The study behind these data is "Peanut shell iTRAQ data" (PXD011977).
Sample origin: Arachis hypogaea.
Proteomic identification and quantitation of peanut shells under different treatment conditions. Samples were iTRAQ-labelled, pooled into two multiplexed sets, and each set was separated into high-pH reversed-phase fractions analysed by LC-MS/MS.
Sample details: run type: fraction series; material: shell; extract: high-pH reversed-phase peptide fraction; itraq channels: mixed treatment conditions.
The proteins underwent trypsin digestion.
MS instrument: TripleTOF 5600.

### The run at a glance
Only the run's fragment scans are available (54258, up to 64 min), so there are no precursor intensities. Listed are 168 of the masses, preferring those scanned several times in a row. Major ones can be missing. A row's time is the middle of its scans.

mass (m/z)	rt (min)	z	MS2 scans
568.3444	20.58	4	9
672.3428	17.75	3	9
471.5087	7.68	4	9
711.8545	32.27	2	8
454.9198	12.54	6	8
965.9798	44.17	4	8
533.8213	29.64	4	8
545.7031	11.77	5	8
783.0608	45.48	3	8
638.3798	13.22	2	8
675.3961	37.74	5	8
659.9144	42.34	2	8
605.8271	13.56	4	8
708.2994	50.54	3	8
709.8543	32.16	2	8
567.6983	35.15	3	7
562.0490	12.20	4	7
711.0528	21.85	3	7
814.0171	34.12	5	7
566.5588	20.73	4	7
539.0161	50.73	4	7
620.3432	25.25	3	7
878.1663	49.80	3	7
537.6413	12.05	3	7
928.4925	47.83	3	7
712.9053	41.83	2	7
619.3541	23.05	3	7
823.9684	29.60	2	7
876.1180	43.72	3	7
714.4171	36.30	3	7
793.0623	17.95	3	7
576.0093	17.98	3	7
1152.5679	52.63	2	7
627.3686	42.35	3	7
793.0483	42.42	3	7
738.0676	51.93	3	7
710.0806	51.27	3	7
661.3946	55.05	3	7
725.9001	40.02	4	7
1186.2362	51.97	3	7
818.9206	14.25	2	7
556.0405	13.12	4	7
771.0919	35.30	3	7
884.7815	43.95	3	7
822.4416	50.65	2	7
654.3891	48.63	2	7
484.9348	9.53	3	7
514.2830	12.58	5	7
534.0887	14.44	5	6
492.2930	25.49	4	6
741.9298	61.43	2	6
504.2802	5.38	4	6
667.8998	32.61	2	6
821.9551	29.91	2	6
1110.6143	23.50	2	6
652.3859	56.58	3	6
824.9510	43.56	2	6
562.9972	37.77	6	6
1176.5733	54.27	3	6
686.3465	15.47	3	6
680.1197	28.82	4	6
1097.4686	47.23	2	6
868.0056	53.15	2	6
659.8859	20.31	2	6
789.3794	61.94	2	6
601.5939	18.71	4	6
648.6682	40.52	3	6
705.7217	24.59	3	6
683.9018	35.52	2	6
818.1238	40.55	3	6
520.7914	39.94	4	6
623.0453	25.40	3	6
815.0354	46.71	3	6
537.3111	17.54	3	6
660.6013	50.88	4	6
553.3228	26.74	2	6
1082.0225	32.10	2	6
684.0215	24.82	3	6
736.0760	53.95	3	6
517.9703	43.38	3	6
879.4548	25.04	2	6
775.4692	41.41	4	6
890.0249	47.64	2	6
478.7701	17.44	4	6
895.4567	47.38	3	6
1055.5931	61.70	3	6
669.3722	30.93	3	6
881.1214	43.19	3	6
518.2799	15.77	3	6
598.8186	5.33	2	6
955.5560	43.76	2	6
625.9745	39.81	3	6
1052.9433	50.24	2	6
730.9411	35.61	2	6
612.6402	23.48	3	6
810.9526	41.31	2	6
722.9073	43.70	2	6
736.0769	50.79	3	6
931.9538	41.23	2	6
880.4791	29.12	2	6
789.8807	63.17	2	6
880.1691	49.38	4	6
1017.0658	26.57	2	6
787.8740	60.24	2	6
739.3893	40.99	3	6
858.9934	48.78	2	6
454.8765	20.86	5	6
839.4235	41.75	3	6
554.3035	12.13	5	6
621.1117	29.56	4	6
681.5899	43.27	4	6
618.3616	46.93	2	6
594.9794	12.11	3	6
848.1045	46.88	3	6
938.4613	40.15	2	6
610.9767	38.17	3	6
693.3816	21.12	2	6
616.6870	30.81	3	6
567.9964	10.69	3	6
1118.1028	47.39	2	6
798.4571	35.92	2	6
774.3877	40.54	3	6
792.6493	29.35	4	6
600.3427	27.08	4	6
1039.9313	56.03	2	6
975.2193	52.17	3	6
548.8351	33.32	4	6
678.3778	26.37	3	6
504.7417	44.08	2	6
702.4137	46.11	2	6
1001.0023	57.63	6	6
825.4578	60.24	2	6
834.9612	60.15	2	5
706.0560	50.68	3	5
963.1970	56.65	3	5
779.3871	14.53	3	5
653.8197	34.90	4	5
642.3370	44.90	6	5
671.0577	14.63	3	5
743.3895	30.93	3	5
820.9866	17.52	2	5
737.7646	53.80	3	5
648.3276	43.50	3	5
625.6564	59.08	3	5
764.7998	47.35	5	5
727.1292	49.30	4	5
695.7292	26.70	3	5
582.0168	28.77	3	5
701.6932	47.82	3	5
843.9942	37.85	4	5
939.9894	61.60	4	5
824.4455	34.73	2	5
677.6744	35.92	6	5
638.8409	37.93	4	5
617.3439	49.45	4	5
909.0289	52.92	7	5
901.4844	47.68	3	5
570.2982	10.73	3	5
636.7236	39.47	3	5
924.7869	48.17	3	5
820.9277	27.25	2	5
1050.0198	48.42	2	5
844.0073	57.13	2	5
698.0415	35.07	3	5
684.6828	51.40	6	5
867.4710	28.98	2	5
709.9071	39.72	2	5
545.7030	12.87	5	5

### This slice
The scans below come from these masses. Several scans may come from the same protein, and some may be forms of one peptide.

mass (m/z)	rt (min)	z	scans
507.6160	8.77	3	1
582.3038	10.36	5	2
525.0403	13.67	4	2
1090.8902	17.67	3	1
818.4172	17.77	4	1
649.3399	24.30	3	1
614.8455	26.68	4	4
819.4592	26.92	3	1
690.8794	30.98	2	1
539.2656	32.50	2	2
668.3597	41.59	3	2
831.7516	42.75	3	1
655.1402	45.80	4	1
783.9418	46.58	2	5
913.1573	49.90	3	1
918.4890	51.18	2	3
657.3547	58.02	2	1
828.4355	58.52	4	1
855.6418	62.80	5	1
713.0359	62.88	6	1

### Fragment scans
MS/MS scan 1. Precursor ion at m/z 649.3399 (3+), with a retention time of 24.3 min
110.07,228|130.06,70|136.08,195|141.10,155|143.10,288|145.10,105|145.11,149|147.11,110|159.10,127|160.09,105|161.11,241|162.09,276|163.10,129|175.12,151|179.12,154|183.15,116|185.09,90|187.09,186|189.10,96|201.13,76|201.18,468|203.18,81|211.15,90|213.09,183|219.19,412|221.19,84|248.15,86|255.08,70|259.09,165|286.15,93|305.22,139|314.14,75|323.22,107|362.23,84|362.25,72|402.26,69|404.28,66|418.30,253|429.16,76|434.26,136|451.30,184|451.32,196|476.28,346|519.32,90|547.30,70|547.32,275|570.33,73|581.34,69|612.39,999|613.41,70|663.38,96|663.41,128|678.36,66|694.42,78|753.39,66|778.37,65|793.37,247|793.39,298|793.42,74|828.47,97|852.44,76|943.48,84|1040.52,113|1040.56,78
Peak identities: 175.12: y1+, 612.39: y5+, 828.47: y7+, 943.48: y8+, 1040.52: y9+, 362.23: b1+, 476.28: b2+, 547.32: b3+, 678.36: b4+, 793.39: b5+, 286.15: y2-NH3+, 519.32: a3+, 429.16: internal PDTD
Interpretation: [iTRAQ8plex]-GNAMDLPDTDPLVQR (near certain, 99%)

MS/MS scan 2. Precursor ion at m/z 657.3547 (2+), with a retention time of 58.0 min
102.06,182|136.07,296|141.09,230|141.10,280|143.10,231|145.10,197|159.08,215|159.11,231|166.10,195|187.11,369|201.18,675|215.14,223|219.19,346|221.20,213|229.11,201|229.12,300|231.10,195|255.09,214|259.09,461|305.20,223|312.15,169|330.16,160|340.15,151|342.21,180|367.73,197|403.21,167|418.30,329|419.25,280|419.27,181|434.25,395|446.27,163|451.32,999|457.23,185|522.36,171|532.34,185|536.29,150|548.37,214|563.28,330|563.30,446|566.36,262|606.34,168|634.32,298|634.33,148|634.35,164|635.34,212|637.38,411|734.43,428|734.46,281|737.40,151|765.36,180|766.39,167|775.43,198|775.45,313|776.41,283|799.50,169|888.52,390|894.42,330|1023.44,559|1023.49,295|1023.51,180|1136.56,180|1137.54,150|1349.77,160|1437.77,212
Peak identities: 776.41: y6+, 434.25: b1+, 1023.49: b6+, 1136.56: b7+, 102.06: immonium E
Interpretation: [iTRAQ8plex]-ETLMDELR at M+3 (toss-up, 40%) or another sequence or form (toss-up, 60%)

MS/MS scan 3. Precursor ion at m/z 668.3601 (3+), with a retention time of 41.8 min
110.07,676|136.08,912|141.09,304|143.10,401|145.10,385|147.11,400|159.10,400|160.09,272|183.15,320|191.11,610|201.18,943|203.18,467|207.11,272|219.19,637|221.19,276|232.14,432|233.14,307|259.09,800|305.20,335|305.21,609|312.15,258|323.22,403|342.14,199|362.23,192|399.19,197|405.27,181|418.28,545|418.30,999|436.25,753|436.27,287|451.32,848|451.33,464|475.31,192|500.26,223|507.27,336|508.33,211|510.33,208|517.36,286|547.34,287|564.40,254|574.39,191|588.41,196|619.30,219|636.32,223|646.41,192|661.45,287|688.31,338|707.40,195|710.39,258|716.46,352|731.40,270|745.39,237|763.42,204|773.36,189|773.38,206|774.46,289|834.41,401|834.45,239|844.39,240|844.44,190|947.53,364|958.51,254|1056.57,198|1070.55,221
Peak identities: 507.27: y4+, 636.32: y5+, 773.36: y6+, 844.39: y7+, 1056.57: y9+, 436.25: b1+, 947.53: b6+, 745.39: b4-H2O+, 110.07: immonium H, 305.21: tag ion
Interpretation: [iTRAQ8plex]-MPETALVIAHEAFNR (very likely, 90%)

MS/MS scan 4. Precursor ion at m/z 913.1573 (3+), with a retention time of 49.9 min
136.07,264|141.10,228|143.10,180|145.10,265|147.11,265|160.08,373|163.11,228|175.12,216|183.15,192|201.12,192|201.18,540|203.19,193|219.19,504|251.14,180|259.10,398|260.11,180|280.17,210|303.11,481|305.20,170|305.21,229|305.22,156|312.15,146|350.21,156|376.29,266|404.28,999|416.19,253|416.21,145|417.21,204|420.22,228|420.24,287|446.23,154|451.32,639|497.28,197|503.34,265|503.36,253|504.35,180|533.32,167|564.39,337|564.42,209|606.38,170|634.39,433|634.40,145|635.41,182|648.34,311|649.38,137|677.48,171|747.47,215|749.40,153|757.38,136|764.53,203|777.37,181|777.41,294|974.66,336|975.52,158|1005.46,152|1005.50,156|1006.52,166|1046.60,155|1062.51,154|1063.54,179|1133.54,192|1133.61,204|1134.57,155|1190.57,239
Peak identities: 451.32: y1+, 564.39: y2+, 677.48: y3+, 764.53: y4+, 974.66: y6+, 420.24: b1+, 533.32: b2+, 648.34: b3+, 1005.50: b6+, 1062.51: b7+, 1133.54: b8+, 1190.57: b9+, 305.21: tag ion
Interpretation: [iTRAQ8plex]-DLDELDGAGEEVESPLSLLK[iTRAQ8plex] (near certain, 99%)

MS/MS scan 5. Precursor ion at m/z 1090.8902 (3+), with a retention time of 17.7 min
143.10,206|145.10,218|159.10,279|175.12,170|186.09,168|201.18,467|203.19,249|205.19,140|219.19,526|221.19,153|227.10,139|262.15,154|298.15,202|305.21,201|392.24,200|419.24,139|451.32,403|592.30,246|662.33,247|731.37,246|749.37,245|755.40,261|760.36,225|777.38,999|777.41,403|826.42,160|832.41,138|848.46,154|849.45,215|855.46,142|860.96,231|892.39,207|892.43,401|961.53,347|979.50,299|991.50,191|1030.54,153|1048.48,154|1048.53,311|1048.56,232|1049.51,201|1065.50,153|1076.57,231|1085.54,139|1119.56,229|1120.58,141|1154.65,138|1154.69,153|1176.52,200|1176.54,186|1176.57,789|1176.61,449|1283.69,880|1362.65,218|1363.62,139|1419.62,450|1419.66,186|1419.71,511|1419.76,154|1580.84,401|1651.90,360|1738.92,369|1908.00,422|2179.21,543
Peak identities: 175.12: y1+, 262.15: y2+, 592.30: y6+, 777.38: y8+, 1048.48: y11+, 1119.56: y12+, 1176.57: y13+, 1362.65: y14+, 1419.66: y15+, 1154.65: b5+, 1283.69: b6+, 755.40: b8++, 1580.84: b9+, 1651.90: b10+, 1738.92: b11+, 1076.57: b15++, 760.36: y8-NH3+, 860.96: b11-H2O++, 305.21: tag ion
Interpretation: [iTRAQ8plex]-SSNK[iTRAQ8plex]EEPEAASLGWGAGVDNAGVSSSR (near certain, 99%)

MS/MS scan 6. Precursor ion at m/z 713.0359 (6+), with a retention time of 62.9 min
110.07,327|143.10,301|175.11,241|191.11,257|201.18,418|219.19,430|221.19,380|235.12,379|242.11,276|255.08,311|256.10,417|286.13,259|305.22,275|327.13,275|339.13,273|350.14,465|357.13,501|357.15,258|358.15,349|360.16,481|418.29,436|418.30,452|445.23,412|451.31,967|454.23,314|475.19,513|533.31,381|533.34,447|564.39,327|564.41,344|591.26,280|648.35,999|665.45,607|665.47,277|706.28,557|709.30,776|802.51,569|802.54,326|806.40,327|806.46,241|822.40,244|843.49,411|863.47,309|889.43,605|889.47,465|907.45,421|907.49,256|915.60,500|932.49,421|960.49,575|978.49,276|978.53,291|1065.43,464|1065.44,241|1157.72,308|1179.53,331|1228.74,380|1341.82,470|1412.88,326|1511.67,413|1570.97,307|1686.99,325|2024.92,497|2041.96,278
Peak identities: 451.31: y1+, 564.41: y2+, 665.45: y3+, 802.51: y4+, 915.60: y5+, 1157.72: y7+, 1228.74: y8+, 1341.82: y9+, 1412.88: y10+, 1570.97: y12+, 843.49: y13++, 418.30: b1+, 648.35: b3+, 907.45: b6+, 978.49: b7+, 889.47: b6-H2O+, 960.49: b7-H2O+, 2024.92: b17-H2O+, 242.11: internal PGS, 360.16: internal DPF, 110.07: immonium H
Interpretation: [iTRAQ8plex]-LDDTGTAPGSDPHDPFDLFADVDASALAELLHTLK[iTRAQ8plex] (very likely, 90%)

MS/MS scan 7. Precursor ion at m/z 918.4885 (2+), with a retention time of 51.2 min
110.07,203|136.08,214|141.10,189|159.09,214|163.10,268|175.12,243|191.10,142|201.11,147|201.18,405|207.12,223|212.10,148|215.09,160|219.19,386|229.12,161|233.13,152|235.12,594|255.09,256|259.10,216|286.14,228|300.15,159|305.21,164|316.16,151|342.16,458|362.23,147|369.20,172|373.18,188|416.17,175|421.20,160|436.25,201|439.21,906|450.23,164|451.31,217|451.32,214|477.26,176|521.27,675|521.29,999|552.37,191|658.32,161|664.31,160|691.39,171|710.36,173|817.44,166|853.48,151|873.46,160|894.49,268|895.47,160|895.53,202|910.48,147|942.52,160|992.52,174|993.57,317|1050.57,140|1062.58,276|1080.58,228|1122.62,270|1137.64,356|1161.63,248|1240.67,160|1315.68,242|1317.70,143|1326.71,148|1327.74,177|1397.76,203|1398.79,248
Peak identities: 342.16: y2+, 439.21: y3+, 1315.68: y11+, 521.29: b2+, 894.49: b5+, 993.57: b6+, 1080.58: b7+, 1326.71: b9+, 1397.76: b10+, 421.20: y3-H2O+, 1062.58: b7-H2O+, 1161.63: b8-H2O+, 110.07: immonium H, 136.08: immonium Y, 159.09: immonium W, 305.21: tag ion
Interpretation: [iTRAQ8plex]-TDPYLVSVFAPHW (near certain, 99%)

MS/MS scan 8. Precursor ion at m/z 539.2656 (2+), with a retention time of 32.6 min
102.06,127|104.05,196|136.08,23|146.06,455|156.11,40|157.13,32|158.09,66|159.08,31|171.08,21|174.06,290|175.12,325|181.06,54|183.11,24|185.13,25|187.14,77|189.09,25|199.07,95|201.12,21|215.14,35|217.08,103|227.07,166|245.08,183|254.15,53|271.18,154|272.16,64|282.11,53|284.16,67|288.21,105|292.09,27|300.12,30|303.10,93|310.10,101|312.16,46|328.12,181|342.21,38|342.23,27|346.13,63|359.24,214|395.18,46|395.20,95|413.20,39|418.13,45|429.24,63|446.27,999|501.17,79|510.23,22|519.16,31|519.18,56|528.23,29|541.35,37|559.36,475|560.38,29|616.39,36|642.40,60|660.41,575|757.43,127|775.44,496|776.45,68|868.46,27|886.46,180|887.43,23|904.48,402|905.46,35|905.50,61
Peak identities: 175.12: y1+, 288.21: y2+, 359.24: y3+, 446.27: y4+, 559.36: y5+, 660.41: y6+, 775.44: y7+, 904.48: y8+, 174.06: b1+, 303.10: b2+, 418.13: b3+, 519.18: b4+, 158.09: y1-NH3+, 271.18: y2-NH3+, 429.24: y4-NH3+, 541.35: y5-H2O+, 642.40: y6-H2O+, 757.43: y7-H2O+, 886.46: y8-H2O+, 501.17: b4-H2O+, 146.06: a1+, 157.13: internal AL-CO, 159.08: internal SA, 185.13: internal AL, 187.14: internal TL-CO, 189.09: internal DT-CO, 199.07: internal DT-H2O, 215.14: internal TL, 217.08: internal DT, 227.07: internal ED-H2O, 245.08: internal ED, 254.15: internal LSA-H2O, 272.16: internal LSA, 328.12: internal EDT-H2O, 346.13: internal EDT, 102.06: immonium E, 104.05: immonium M
Interpretation: [Acetyl]-MEDTLSALR (near certain, 99%)

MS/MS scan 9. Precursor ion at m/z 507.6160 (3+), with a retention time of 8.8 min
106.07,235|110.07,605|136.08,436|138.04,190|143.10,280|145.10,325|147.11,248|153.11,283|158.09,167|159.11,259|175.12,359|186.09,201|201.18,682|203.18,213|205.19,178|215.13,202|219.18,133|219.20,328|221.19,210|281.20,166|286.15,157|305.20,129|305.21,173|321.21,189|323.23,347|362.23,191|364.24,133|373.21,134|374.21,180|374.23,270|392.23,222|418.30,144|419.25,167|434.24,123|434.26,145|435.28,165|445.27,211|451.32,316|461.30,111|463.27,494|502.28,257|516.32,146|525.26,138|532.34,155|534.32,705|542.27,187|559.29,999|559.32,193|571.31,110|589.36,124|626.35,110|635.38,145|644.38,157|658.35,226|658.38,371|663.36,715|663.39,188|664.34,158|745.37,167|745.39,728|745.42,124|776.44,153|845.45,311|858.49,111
Peak identities: 175.12: y1+, 374.21: y3+, 502.28: y4+, 559.29: y5+, 745.39: y7+, 463.27: b2+, 534.32: b3+, 663.36: b4+, 776.44: b5+, 158.09: y1-NH3+, 286.15: y2-NH3+, 542.27: y5-NH3+, 445.27: b2-H2O+, 845.45: b6-H2O+, 364.24: a1+, 305.21: tag ion
Interpretation: [iTRAQ8plex]-SAAELSVGQAQR (near certain, 99%)

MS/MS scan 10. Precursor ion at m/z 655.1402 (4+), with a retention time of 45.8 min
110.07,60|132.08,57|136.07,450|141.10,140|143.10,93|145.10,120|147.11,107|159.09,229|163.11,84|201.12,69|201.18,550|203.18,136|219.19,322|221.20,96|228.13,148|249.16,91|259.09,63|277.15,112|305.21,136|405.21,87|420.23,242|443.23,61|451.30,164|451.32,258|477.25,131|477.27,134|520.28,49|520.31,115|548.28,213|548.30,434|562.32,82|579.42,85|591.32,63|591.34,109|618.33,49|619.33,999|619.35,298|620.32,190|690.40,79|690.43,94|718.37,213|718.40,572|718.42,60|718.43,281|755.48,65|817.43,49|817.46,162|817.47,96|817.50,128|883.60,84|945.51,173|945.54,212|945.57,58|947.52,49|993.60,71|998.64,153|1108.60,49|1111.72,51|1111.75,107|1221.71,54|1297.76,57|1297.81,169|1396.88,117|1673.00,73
Peak identities: 451.32: y1+, 998.64: y3+, 1111.72: y4+, 1297.81: y5+, 1396.88: y6+, 755.48: y7++, 1673.00: y8+, 420.23: b1+, 477.27: b2+, 548.30: b3+, 619.33: b4+, 718.40: b5+, 817.47: b6+, 945.54: b7+, 1108.60: b8+, 690.43: y6-NH3++, 520.31: a3+, 591.34: a4+, 690.40: a5+, 228.13: internal VQ, 405.21: internal QYL, 136.07: immonium Y, 159.09: immonium W, 305.21: tag ion
Interpretation: [iTRAQ8plex]-DGAAVVQYLVWLDK[iTRAQ8plex]K[iTRAQ8plex] (near certain, 99%)

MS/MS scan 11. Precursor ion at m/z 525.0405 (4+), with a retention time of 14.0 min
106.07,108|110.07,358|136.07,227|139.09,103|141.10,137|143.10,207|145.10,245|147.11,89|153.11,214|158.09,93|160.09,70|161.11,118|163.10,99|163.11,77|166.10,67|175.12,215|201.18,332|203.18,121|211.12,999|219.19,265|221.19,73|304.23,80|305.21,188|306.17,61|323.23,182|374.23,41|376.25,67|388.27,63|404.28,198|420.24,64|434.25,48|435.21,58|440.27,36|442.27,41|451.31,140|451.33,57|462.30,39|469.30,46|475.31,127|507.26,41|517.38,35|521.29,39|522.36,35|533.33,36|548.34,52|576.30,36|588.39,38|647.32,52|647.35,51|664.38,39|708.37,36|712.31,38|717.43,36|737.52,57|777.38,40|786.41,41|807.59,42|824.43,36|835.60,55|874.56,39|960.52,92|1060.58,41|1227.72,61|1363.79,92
Peak identities: 175.12: y1+, 306.17: y2+, 435.21: y3+, 442.27: b1+, 874.56: b2+, 158.09: y1-NH3+, 110.07: immonium H, 305.21: tag ion
Interpretation: [iTRAQ8plex]-HK[iTRAQ8plex]QEAALFEEMR (very likely, 90%)

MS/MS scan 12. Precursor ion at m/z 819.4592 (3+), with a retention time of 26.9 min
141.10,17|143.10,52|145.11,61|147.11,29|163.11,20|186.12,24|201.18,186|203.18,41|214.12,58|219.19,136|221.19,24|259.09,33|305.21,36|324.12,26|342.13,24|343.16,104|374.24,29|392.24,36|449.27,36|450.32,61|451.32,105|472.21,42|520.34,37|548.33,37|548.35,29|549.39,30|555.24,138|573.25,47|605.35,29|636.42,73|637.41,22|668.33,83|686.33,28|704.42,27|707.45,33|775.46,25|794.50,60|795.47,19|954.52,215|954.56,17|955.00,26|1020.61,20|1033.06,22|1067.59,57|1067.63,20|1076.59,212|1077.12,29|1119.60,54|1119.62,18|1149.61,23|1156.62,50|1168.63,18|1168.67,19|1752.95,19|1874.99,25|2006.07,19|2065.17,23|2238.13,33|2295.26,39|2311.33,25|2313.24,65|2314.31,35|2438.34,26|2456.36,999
Peak identities: 451.32: y1+, 794.50: y4+, 1020.61: y6+, 1752.95: y13+, 955.00: y15++, 1033.06: y17++, 392.24: b1+, 449.27: b2+, 548.33: b3+, 605.35: b4+, 704.42: b5+, 775.46: b6+, 1149.61: b10+, 1874.99: b16+, 2006.07: b17+, 520.34: a3+, 2456.36: precursor+, 305.21: tag ion
Interpretation: [iTRAQ8plex]-SGVGVASMGVMRPELVMK[iTRAQ8plex] (very likely, 90%)

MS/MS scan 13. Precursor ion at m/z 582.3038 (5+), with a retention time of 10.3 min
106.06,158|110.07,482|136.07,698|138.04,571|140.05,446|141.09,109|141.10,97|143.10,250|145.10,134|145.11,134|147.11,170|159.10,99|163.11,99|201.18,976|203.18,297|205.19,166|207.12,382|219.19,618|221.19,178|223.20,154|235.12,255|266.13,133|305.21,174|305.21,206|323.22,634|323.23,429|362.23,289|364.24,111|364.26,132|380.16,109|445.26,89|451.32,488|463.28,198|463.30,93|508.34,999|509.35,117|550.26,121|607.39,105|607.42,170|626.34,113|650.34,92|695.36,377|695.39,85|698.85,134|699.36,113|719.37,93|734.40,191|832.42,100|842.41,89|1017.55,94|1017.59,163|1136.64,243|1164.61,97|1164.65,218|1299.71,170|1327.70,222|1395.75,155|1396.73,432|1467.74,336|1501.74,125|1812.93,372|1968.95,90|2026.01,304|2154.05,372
Peak identities: none made
Interpretation: none found

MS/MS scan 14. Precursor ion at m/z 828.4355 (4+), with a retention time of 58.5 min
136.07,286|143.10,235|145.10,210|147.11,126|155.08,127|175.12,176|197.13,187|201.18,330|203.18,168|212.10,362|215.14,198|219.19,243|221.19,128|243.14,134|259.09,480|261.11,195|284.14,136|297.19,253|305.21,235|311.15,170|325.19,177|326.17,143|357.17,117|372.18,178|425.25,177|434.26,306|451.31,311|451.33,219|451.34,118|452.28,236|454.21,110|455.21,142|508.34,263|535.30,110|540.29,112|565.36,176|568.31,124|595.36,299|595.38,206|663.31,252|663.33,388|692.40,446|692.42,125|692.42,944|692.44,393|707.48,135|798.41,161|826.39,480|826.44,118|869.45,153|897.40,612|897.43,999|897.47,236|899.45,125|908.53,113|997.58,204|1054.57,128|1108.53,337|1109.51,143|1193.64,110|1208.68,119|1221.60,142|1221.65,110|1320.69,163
Peak identities: 451.31: y1+, 508.34: y2+, 595.36: y3+, 692.42: y4+, 434.26: b1+, 663.33: b4+, 826.39: b5+, 897.43: b6+, 1108.53: b9+, 1221.60: b10+, 1320.69: b11+, 212.10: internal PGG, 136.07: immonium Y
Interpretation: [iTRAQ8plex]-EGGDYAPGGLVIEEITEEIENVPSGK[iTRAQ8plex] (very likely, 90%)

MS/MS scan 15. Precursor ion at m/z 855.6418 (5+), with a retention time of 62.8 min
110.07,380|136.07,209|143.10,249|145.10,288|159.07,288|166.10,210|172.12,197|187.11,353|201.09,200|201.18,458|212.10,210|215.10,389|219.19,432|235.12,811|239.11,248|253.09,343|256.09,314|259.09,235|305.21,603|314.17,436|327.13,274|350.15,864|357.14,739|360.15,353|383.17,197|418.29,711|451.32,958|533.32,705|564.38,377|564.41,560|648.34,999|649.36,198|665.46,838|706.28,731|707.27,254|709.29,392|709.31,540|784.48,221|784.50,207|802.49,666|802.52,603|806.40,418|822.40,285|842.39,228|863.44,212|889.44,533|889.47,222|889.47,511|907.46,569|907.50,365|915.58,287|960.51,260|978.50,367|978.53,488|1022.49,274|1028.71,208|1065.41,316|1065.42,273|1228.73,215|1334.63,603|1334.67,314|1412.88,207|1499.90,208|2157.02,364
Peak identities: 451.32: y1+, 564.41: y2+, 665.46: y3+, 802.52: y4+, 915.58: y5+, 1228.73: y8+, 1412.88: y10+, 1499.90: y11+, 418.29: b1+, 533.32: b2+, 648.34: b3+, 907.46: b6+, 978.50: b7+, 1334.63: b11+, 842.39: b14++, 784.50: y4-H2O+, 889.47: b6-H2O+, 960.51: b7-H2O+, 314.17: internal LAE, 350.15: internal DPH, 357.14: internal PGSD, 360.15: internal DPF, 110.07: immonium H
Interpretation: [iTRAQ8plex]-LDDTGTAPGSDPHDPFDLFADVDASALAELLHTLK[iTRAQ8plex] at M+1 (very likely, 90%)

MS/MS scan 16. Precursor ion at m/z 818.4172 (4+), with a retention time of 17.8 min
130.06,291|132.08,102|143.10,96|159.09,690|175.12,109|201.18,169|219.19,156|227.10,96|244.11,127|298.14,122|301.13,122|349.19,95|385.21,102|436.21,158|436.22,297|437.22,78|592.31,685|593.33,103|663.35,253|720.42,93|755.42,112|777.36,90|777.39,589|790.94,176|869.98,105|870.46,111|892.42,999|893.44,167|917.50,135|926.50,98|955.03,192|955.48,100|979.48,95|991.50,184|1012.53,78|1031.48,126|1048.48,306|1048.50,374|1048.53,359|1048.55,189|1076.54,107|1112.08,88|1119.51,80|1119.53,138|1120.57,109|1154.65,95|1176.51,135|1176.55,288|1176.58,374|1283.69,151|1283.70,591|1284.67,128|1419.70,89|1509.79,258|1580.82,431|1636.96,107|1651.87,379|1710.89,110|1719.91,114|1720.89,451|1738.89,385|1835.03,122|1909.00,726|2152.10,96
The same neutral mass as scan 5, at another charge and at about the same time. Shared peaks include that scan's b9+, b10+, b11+, y1+, y6+, y8+, y11+ and y13+.
Peak identities: 175.12: y1+, 436.22: y4+, 592.31: y6+, 663.35: y7+, 777.39: y8+, 892.42: y9+, 1048.50: y11+, 1119.53: y12+, 1176.55: y13+, 893.44: y24+++, 1154.65: b5+, 1283.70: b6+, 1509.79: b8+, 755.42: b8++, 1580.82: b9+, 1651.87: b10+, 1738.89: b11+, 926.50: b12++, 1909.00: b13+, 955.03: b13++, 2152.10: b15+, 1076.54: b15++, 1112.08: b16++, 1031.48: y11-NH3+, 1720.89: b11-H2O+, 917.50: b12-H2O++, 227.10: internal EP, 244.11: internal GW, 298.14: internal PEA, 301.13: internal GWG, 159.09: immonium W
Interpretation: [iTRAQ8plex]-SSNK[iTRAQ8plex]EEPEAASLGWGAGVDNAGVSSSR (near certain, 99%)

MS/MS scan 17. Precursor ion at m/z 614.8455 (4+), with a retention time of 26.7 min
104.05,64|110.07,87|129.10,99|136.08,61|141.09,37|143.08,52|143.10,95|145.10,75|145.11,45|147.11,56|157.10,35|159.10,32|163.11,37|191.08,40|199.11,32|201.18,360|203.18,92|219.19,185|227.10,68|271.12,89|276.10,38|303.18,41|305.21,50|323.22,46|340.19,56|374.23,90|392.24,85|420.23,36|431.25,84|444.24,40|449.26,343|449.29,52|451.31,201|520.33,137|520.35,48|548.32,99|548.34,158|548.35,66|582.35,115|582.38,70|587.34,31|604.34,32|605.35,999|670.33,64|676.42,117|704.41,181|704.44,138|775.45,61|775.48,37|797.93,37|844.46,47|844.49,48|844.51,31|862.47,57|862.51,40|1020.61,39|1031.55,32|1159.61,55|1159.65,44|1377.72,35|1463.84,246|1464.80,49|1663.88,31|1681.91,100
The same neutral mass as scan 12, in a different charge state and at about the same time. The peaks in common include scan 12's b1+, b2+, b3+, b4+, b5+, b6+, y1+ and y6+.
Peak identities: 451.31: y1+, 582.35: y2+, 1020.61: y6+, 1463.84: y10+, 797.93: y11++, 1681.91: y12+, 392.24: b1+, 449.26: b2+, 548.34: b3+, 605.35: b4+, 704.41: b5+, 775.45: b6+, 862.51: b7+, 1663.88: y12-H2O+, 431.25: b2-H2O+, 587.34: b4-H2O+, 844.49: b7-H2O+, 520.33: a3+, 676.42: a5+, 129.10: internal GV-CO, 157.10: internal GV, 199.11: internal PE-CO, 227.10: internal PE, 276.10: internal SMG, 340.19: internal PEL, 444.24: internal GVMR, 104.05: immonium M, 305.21: tag ion
Interpretation: [iTRAQ8plex]-SGVGVASMGVMRPELVMK[iTRAQ8plex] (near certain, 99%)

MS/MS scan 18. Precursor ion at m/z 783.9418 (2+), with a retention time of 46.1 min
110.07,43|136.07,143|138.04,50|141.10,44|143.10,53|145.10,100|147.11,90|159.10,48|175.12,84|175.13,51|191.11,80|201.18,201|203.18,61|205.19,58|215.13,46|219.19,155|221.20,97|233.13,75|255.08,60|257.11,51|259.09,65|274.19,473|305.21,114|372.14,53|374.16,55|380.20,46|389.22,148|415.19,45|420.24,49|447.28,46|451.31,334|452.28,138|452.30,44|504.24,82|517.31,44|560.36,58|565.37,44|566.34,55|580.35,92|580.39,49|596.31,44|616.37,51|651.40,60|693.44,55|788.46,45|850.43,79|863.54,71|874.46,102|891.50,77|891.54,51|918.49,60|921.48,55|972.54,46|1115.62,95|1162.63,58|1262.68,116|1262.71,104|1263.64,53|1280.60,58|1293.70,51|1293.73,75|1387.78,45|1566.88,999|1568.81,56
Peak identities: 175.12: y1+, 274.19: y2+, 389.22: y3+, 504.24: y4+, 874.46: y8+, 1115.62: y10+, 452.28: b1+, 565.37: b2+, 863.54: b5+, 1293.70: b9+, 1566.88: precursor+, 305.21: tag ion
Interpretation: [iTRAQ8plex]-FLQGLLSN[Deamidated]DVR (near certain, 99%)

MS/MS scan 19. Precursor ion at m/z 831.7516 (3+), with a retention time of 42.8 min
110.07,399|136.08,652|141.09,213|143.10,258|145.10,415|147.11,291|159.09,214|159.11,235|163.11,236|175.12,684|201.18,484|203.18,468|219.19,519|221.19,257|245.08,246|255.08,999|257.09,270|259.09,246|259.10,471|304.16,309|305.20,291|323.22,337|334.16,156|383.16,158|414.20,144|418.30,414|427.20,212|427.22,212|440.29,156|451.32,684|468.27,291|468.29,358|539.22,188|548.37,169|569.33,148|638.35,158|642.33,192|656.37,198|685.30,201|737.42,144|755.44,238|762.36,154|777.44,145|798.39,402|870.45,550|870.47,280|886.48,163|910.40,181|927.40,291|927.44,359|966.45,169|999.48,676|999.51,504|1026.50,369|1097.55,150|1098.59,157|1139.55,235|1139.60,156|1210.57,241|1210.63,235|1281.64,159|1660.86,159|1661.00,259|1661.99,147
Peak identities: 175.12: y1+, 427.20: y3+, 685.30: y5+, 1026.50: y8+, 1139.55: y9+, 1281.64: y11+, 569.33: b2+, 755.44: b4+, 870.45: b5+, 999.48: b6+, 539.22: y4-NH3+, 910.40: y7-NH3+, 638.35: b3-H2O+, 737.42: b4-H2O+, 440.29: a1+, 110.07: immonium H, 136.08: immonium Y
Interpretation: [iTRAQ8plex]-YTSVDEVNAALVELEEHDR (near certain, 99%)

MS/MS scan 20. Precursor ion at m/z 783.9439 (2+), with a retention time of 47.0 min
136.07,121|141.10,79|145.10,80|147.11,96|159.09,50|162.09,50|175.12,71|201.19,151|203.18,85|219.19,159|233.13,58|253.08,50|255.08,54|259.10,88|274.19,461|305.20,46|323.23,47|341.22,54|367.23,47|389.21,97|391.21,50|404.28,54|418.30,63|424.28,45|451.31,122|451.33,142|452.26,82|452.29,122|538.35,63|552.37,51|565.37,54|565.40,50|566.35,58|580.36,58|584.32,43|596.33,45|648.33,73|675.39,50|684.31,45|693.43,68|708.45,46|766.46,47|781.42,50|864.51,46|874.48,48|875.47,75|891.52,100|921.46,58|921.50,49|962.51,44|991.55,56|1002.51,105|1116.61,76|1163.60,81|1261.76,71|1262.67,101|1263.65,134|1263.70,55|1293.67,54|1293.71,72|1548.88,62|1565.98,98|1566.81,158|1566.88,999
Same precursor as scan 18. Recurring here: that scan's b2+, b9+, y1+, y2+, y3+ and y8+.
Peak identities: 175.12: y1+, 274.19: y2+, 389.21: y3+, 874.48: y8+, 1002.51: y9+, 565.37: b2+, 693.43: b3+, 1293.71: b9+, 424.28: a1+, 1566.88: precursor+
Interpretation: [iTRAQ8plex]-FLQGLLSN[Deamidated]DVR (toss-up, 55%) or [iTRAQ8plex]-FLQ[Deamidated]GLLSNDVR (long shot, 10%) or another sequence or form (long shot, 35%)

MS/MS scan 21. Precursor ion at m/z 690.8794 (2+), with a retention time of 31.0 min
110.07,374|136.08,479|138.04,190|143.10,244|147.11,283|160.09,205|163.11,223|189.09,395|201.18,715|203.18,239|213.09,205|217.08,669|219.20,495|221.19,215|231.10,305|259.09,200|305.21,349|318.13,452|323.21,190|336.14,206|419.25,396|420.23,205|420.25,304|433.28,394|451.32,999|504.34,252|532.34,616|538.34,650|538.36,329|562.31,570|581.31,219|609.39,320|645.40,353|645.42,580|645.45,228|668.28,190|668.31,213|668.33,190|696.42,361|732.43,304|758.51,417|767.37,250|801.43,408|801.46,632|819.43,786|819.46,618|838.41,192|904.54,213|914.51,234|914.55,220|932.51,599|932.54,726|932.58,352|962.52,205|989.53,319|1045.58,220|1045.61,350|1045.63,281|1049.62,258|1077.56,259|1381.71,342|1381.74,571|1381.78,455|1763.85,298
Peak identities: 336.14: y3+, 819.43: y8+, 433.28: b1+, 562.31: b2+, 732.43: b4+, 819.46: b5+, 932.54: b6+, 1045.61: b7+, 231.10: y2-H2O+, 318.13: y3-H2O+, 801.43: y8-H2O+, 801.46: b5-H2O+, 914.51: b6-H2O+
Interpretation: [iTRAQ8plex]-QELGSLISET (toss-up, 50%) or another sequence or form (toss-up, 50%)

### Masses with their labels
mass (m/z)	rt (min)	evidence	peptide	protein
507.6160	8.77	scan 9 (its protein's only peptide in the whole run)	[iTRAQ8plex]-SAAELSVGQAQR	RING-type E3 ubiquitin transferase (A0A444Z6S8) (rests on one peptide)
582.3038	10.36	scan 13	unlabelled	-
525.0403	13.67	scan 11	[iTRAQ8plex]-HK[iTRAQ8plex]QEAALFEEMR	Signal recognition particle 54 kDa protein (A0A444YZJ2)
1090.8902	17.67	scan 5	[iTRAQ8plex]-SSNK[iTRAQ8plex]EEPEAASLGWGAGVDNAGVSSSR	CAF17 C-terminal domain-containing protein (A0A444Z8X5)
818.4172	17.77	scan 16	[iTRAQ8plex]-SSNK[iTRAQ8plex]EEPEAASLGWGAGVDNAGVSSSR	CAF17 C-terminal domain-containing protein (A0A444Z8X5)
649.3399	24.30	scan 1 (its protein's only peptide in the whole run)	[iTRAQ8plex]-GNAMDLPDTDPLVQR	Purple acid phosphatase (A0A445DKP4) (rests on one peptide)
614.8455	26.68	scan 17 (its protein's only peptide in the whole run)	[iTRAQ8plex]-SGVGVASMGVMRPELVMK[iTRAQ8plex]	V-type proton ATPase proteolipid subunit (A0A444Z9B4) (rests on one peptide)
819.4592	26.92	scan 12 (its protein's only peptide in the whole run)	[iTRAQ8plex]-SGVGVASMGVMRPELVMK[iTRAQ8plex]	V-type proton ATPase proteolipid subunit (A0A444Z9B4) (rests on one peptide)
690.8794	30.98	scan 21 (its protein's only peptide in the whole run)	[iTRAQ8plex]-QELGSLISET (uncertain)	Protein BCCIP homolog (A0A445DTK5), if the peptide is right (rests on one peptide)
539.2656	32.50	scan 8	[Acetyl]-MEDTLSALR	Xaa-Pro aminopeptidase P (A0A444Z9S5)
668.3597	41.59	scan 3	[iTRAQ8plex]-MPETALVIAHEAFNR	Carbohydrate kinase PfkB domain-containing protein (A0A445EE31)
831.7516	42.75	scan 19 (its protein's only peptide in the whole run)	[iTRAQ8plex]-YTSVDEVNAALVELEEHDR	MIF4G domain-containing protein (A0A445A0R5) (rests on one peptide)
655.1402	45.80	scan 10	[iTRAQ8plex]-DGAAVVQYLVWLDK[iTRAQ8plex]K[iTRAQ8plex]	Xaa-Pro aminopeptidase P (A0A444Z9S5)
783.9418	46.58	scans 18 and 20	[iTRAQ8plex]-FLQGLLSN[Deamidated]DVR	CAF17 C-terminal domain-containing protein (A0A444Z8X5)
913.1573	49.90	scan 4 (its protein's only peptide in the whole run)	[iTRAQ8plex]-DLDELDGAGEEVESPLSLLK[iTRAQ8plex]	Glycosyltransferases (A0A444ZAC2) (rests on one peptide)
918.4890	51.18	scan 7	[iTRAQ8plex]-TDPYLVSVFAPHW	Carbohydrate kinase PfkB domain-containing protein (A0A445EE31)
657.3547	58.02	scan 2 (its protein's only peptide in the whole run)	[iTRAQ8plex]-ETLMDELR at M+3 (only a guess)	MIF4G domain-containing protein (A0A445A0R5), if the peptide is right (rests on one peptide)
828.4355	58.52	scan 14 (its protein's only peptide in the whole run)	[iTRAQ8plex]-EGGDYAPGGLVIEEITEEIENVPSGK[iTRAQ8plex]	Uncharacterized protein (A0A445A620) (rests on one peptide)
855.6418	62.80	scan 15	[iTRAQ8plex]-LDDTGTAPGSDPHDPFDLFADVDASALAELLHTLK[iTRAQ8plex] at M+1	CAF17 C-terminal domain-containing protein (A0A444Z8X5)
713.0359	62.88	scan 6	[iTRAQ8plex]-LDDTGTAPGSDPHDPFDLFADVDASALAELLHTLK[iTRAQ8plex]	CAF17 C-terminal domain-containing protein (A0A444Z8X5)

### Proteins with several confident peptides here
- Scans 3 and 7: 2 peptides of Carbohydrate kinase PfkB domain-containing protein (Ahy_A02g008283, A0A445EE31). These scans cover residues 154-168 and 357-369 of its 369 residues.
- Scans 5, 6, 15, 16 and 18: 3 peptides of CAF17 C-terminal domain-containing protein (Ahy_B05g079077, A0A444Z8X5). These scans cover residues 60-70, 123-157 and 188-214 of its 408 residues. Scan 20 may belong here too.
- Scans 8 and 10: 2 peptides of Xaa-Pro aminopeptidase P (Ahy_B05g079414, A0A444Z9S5). These scans cover residues 1-9 and 356-370 of its 679 residues.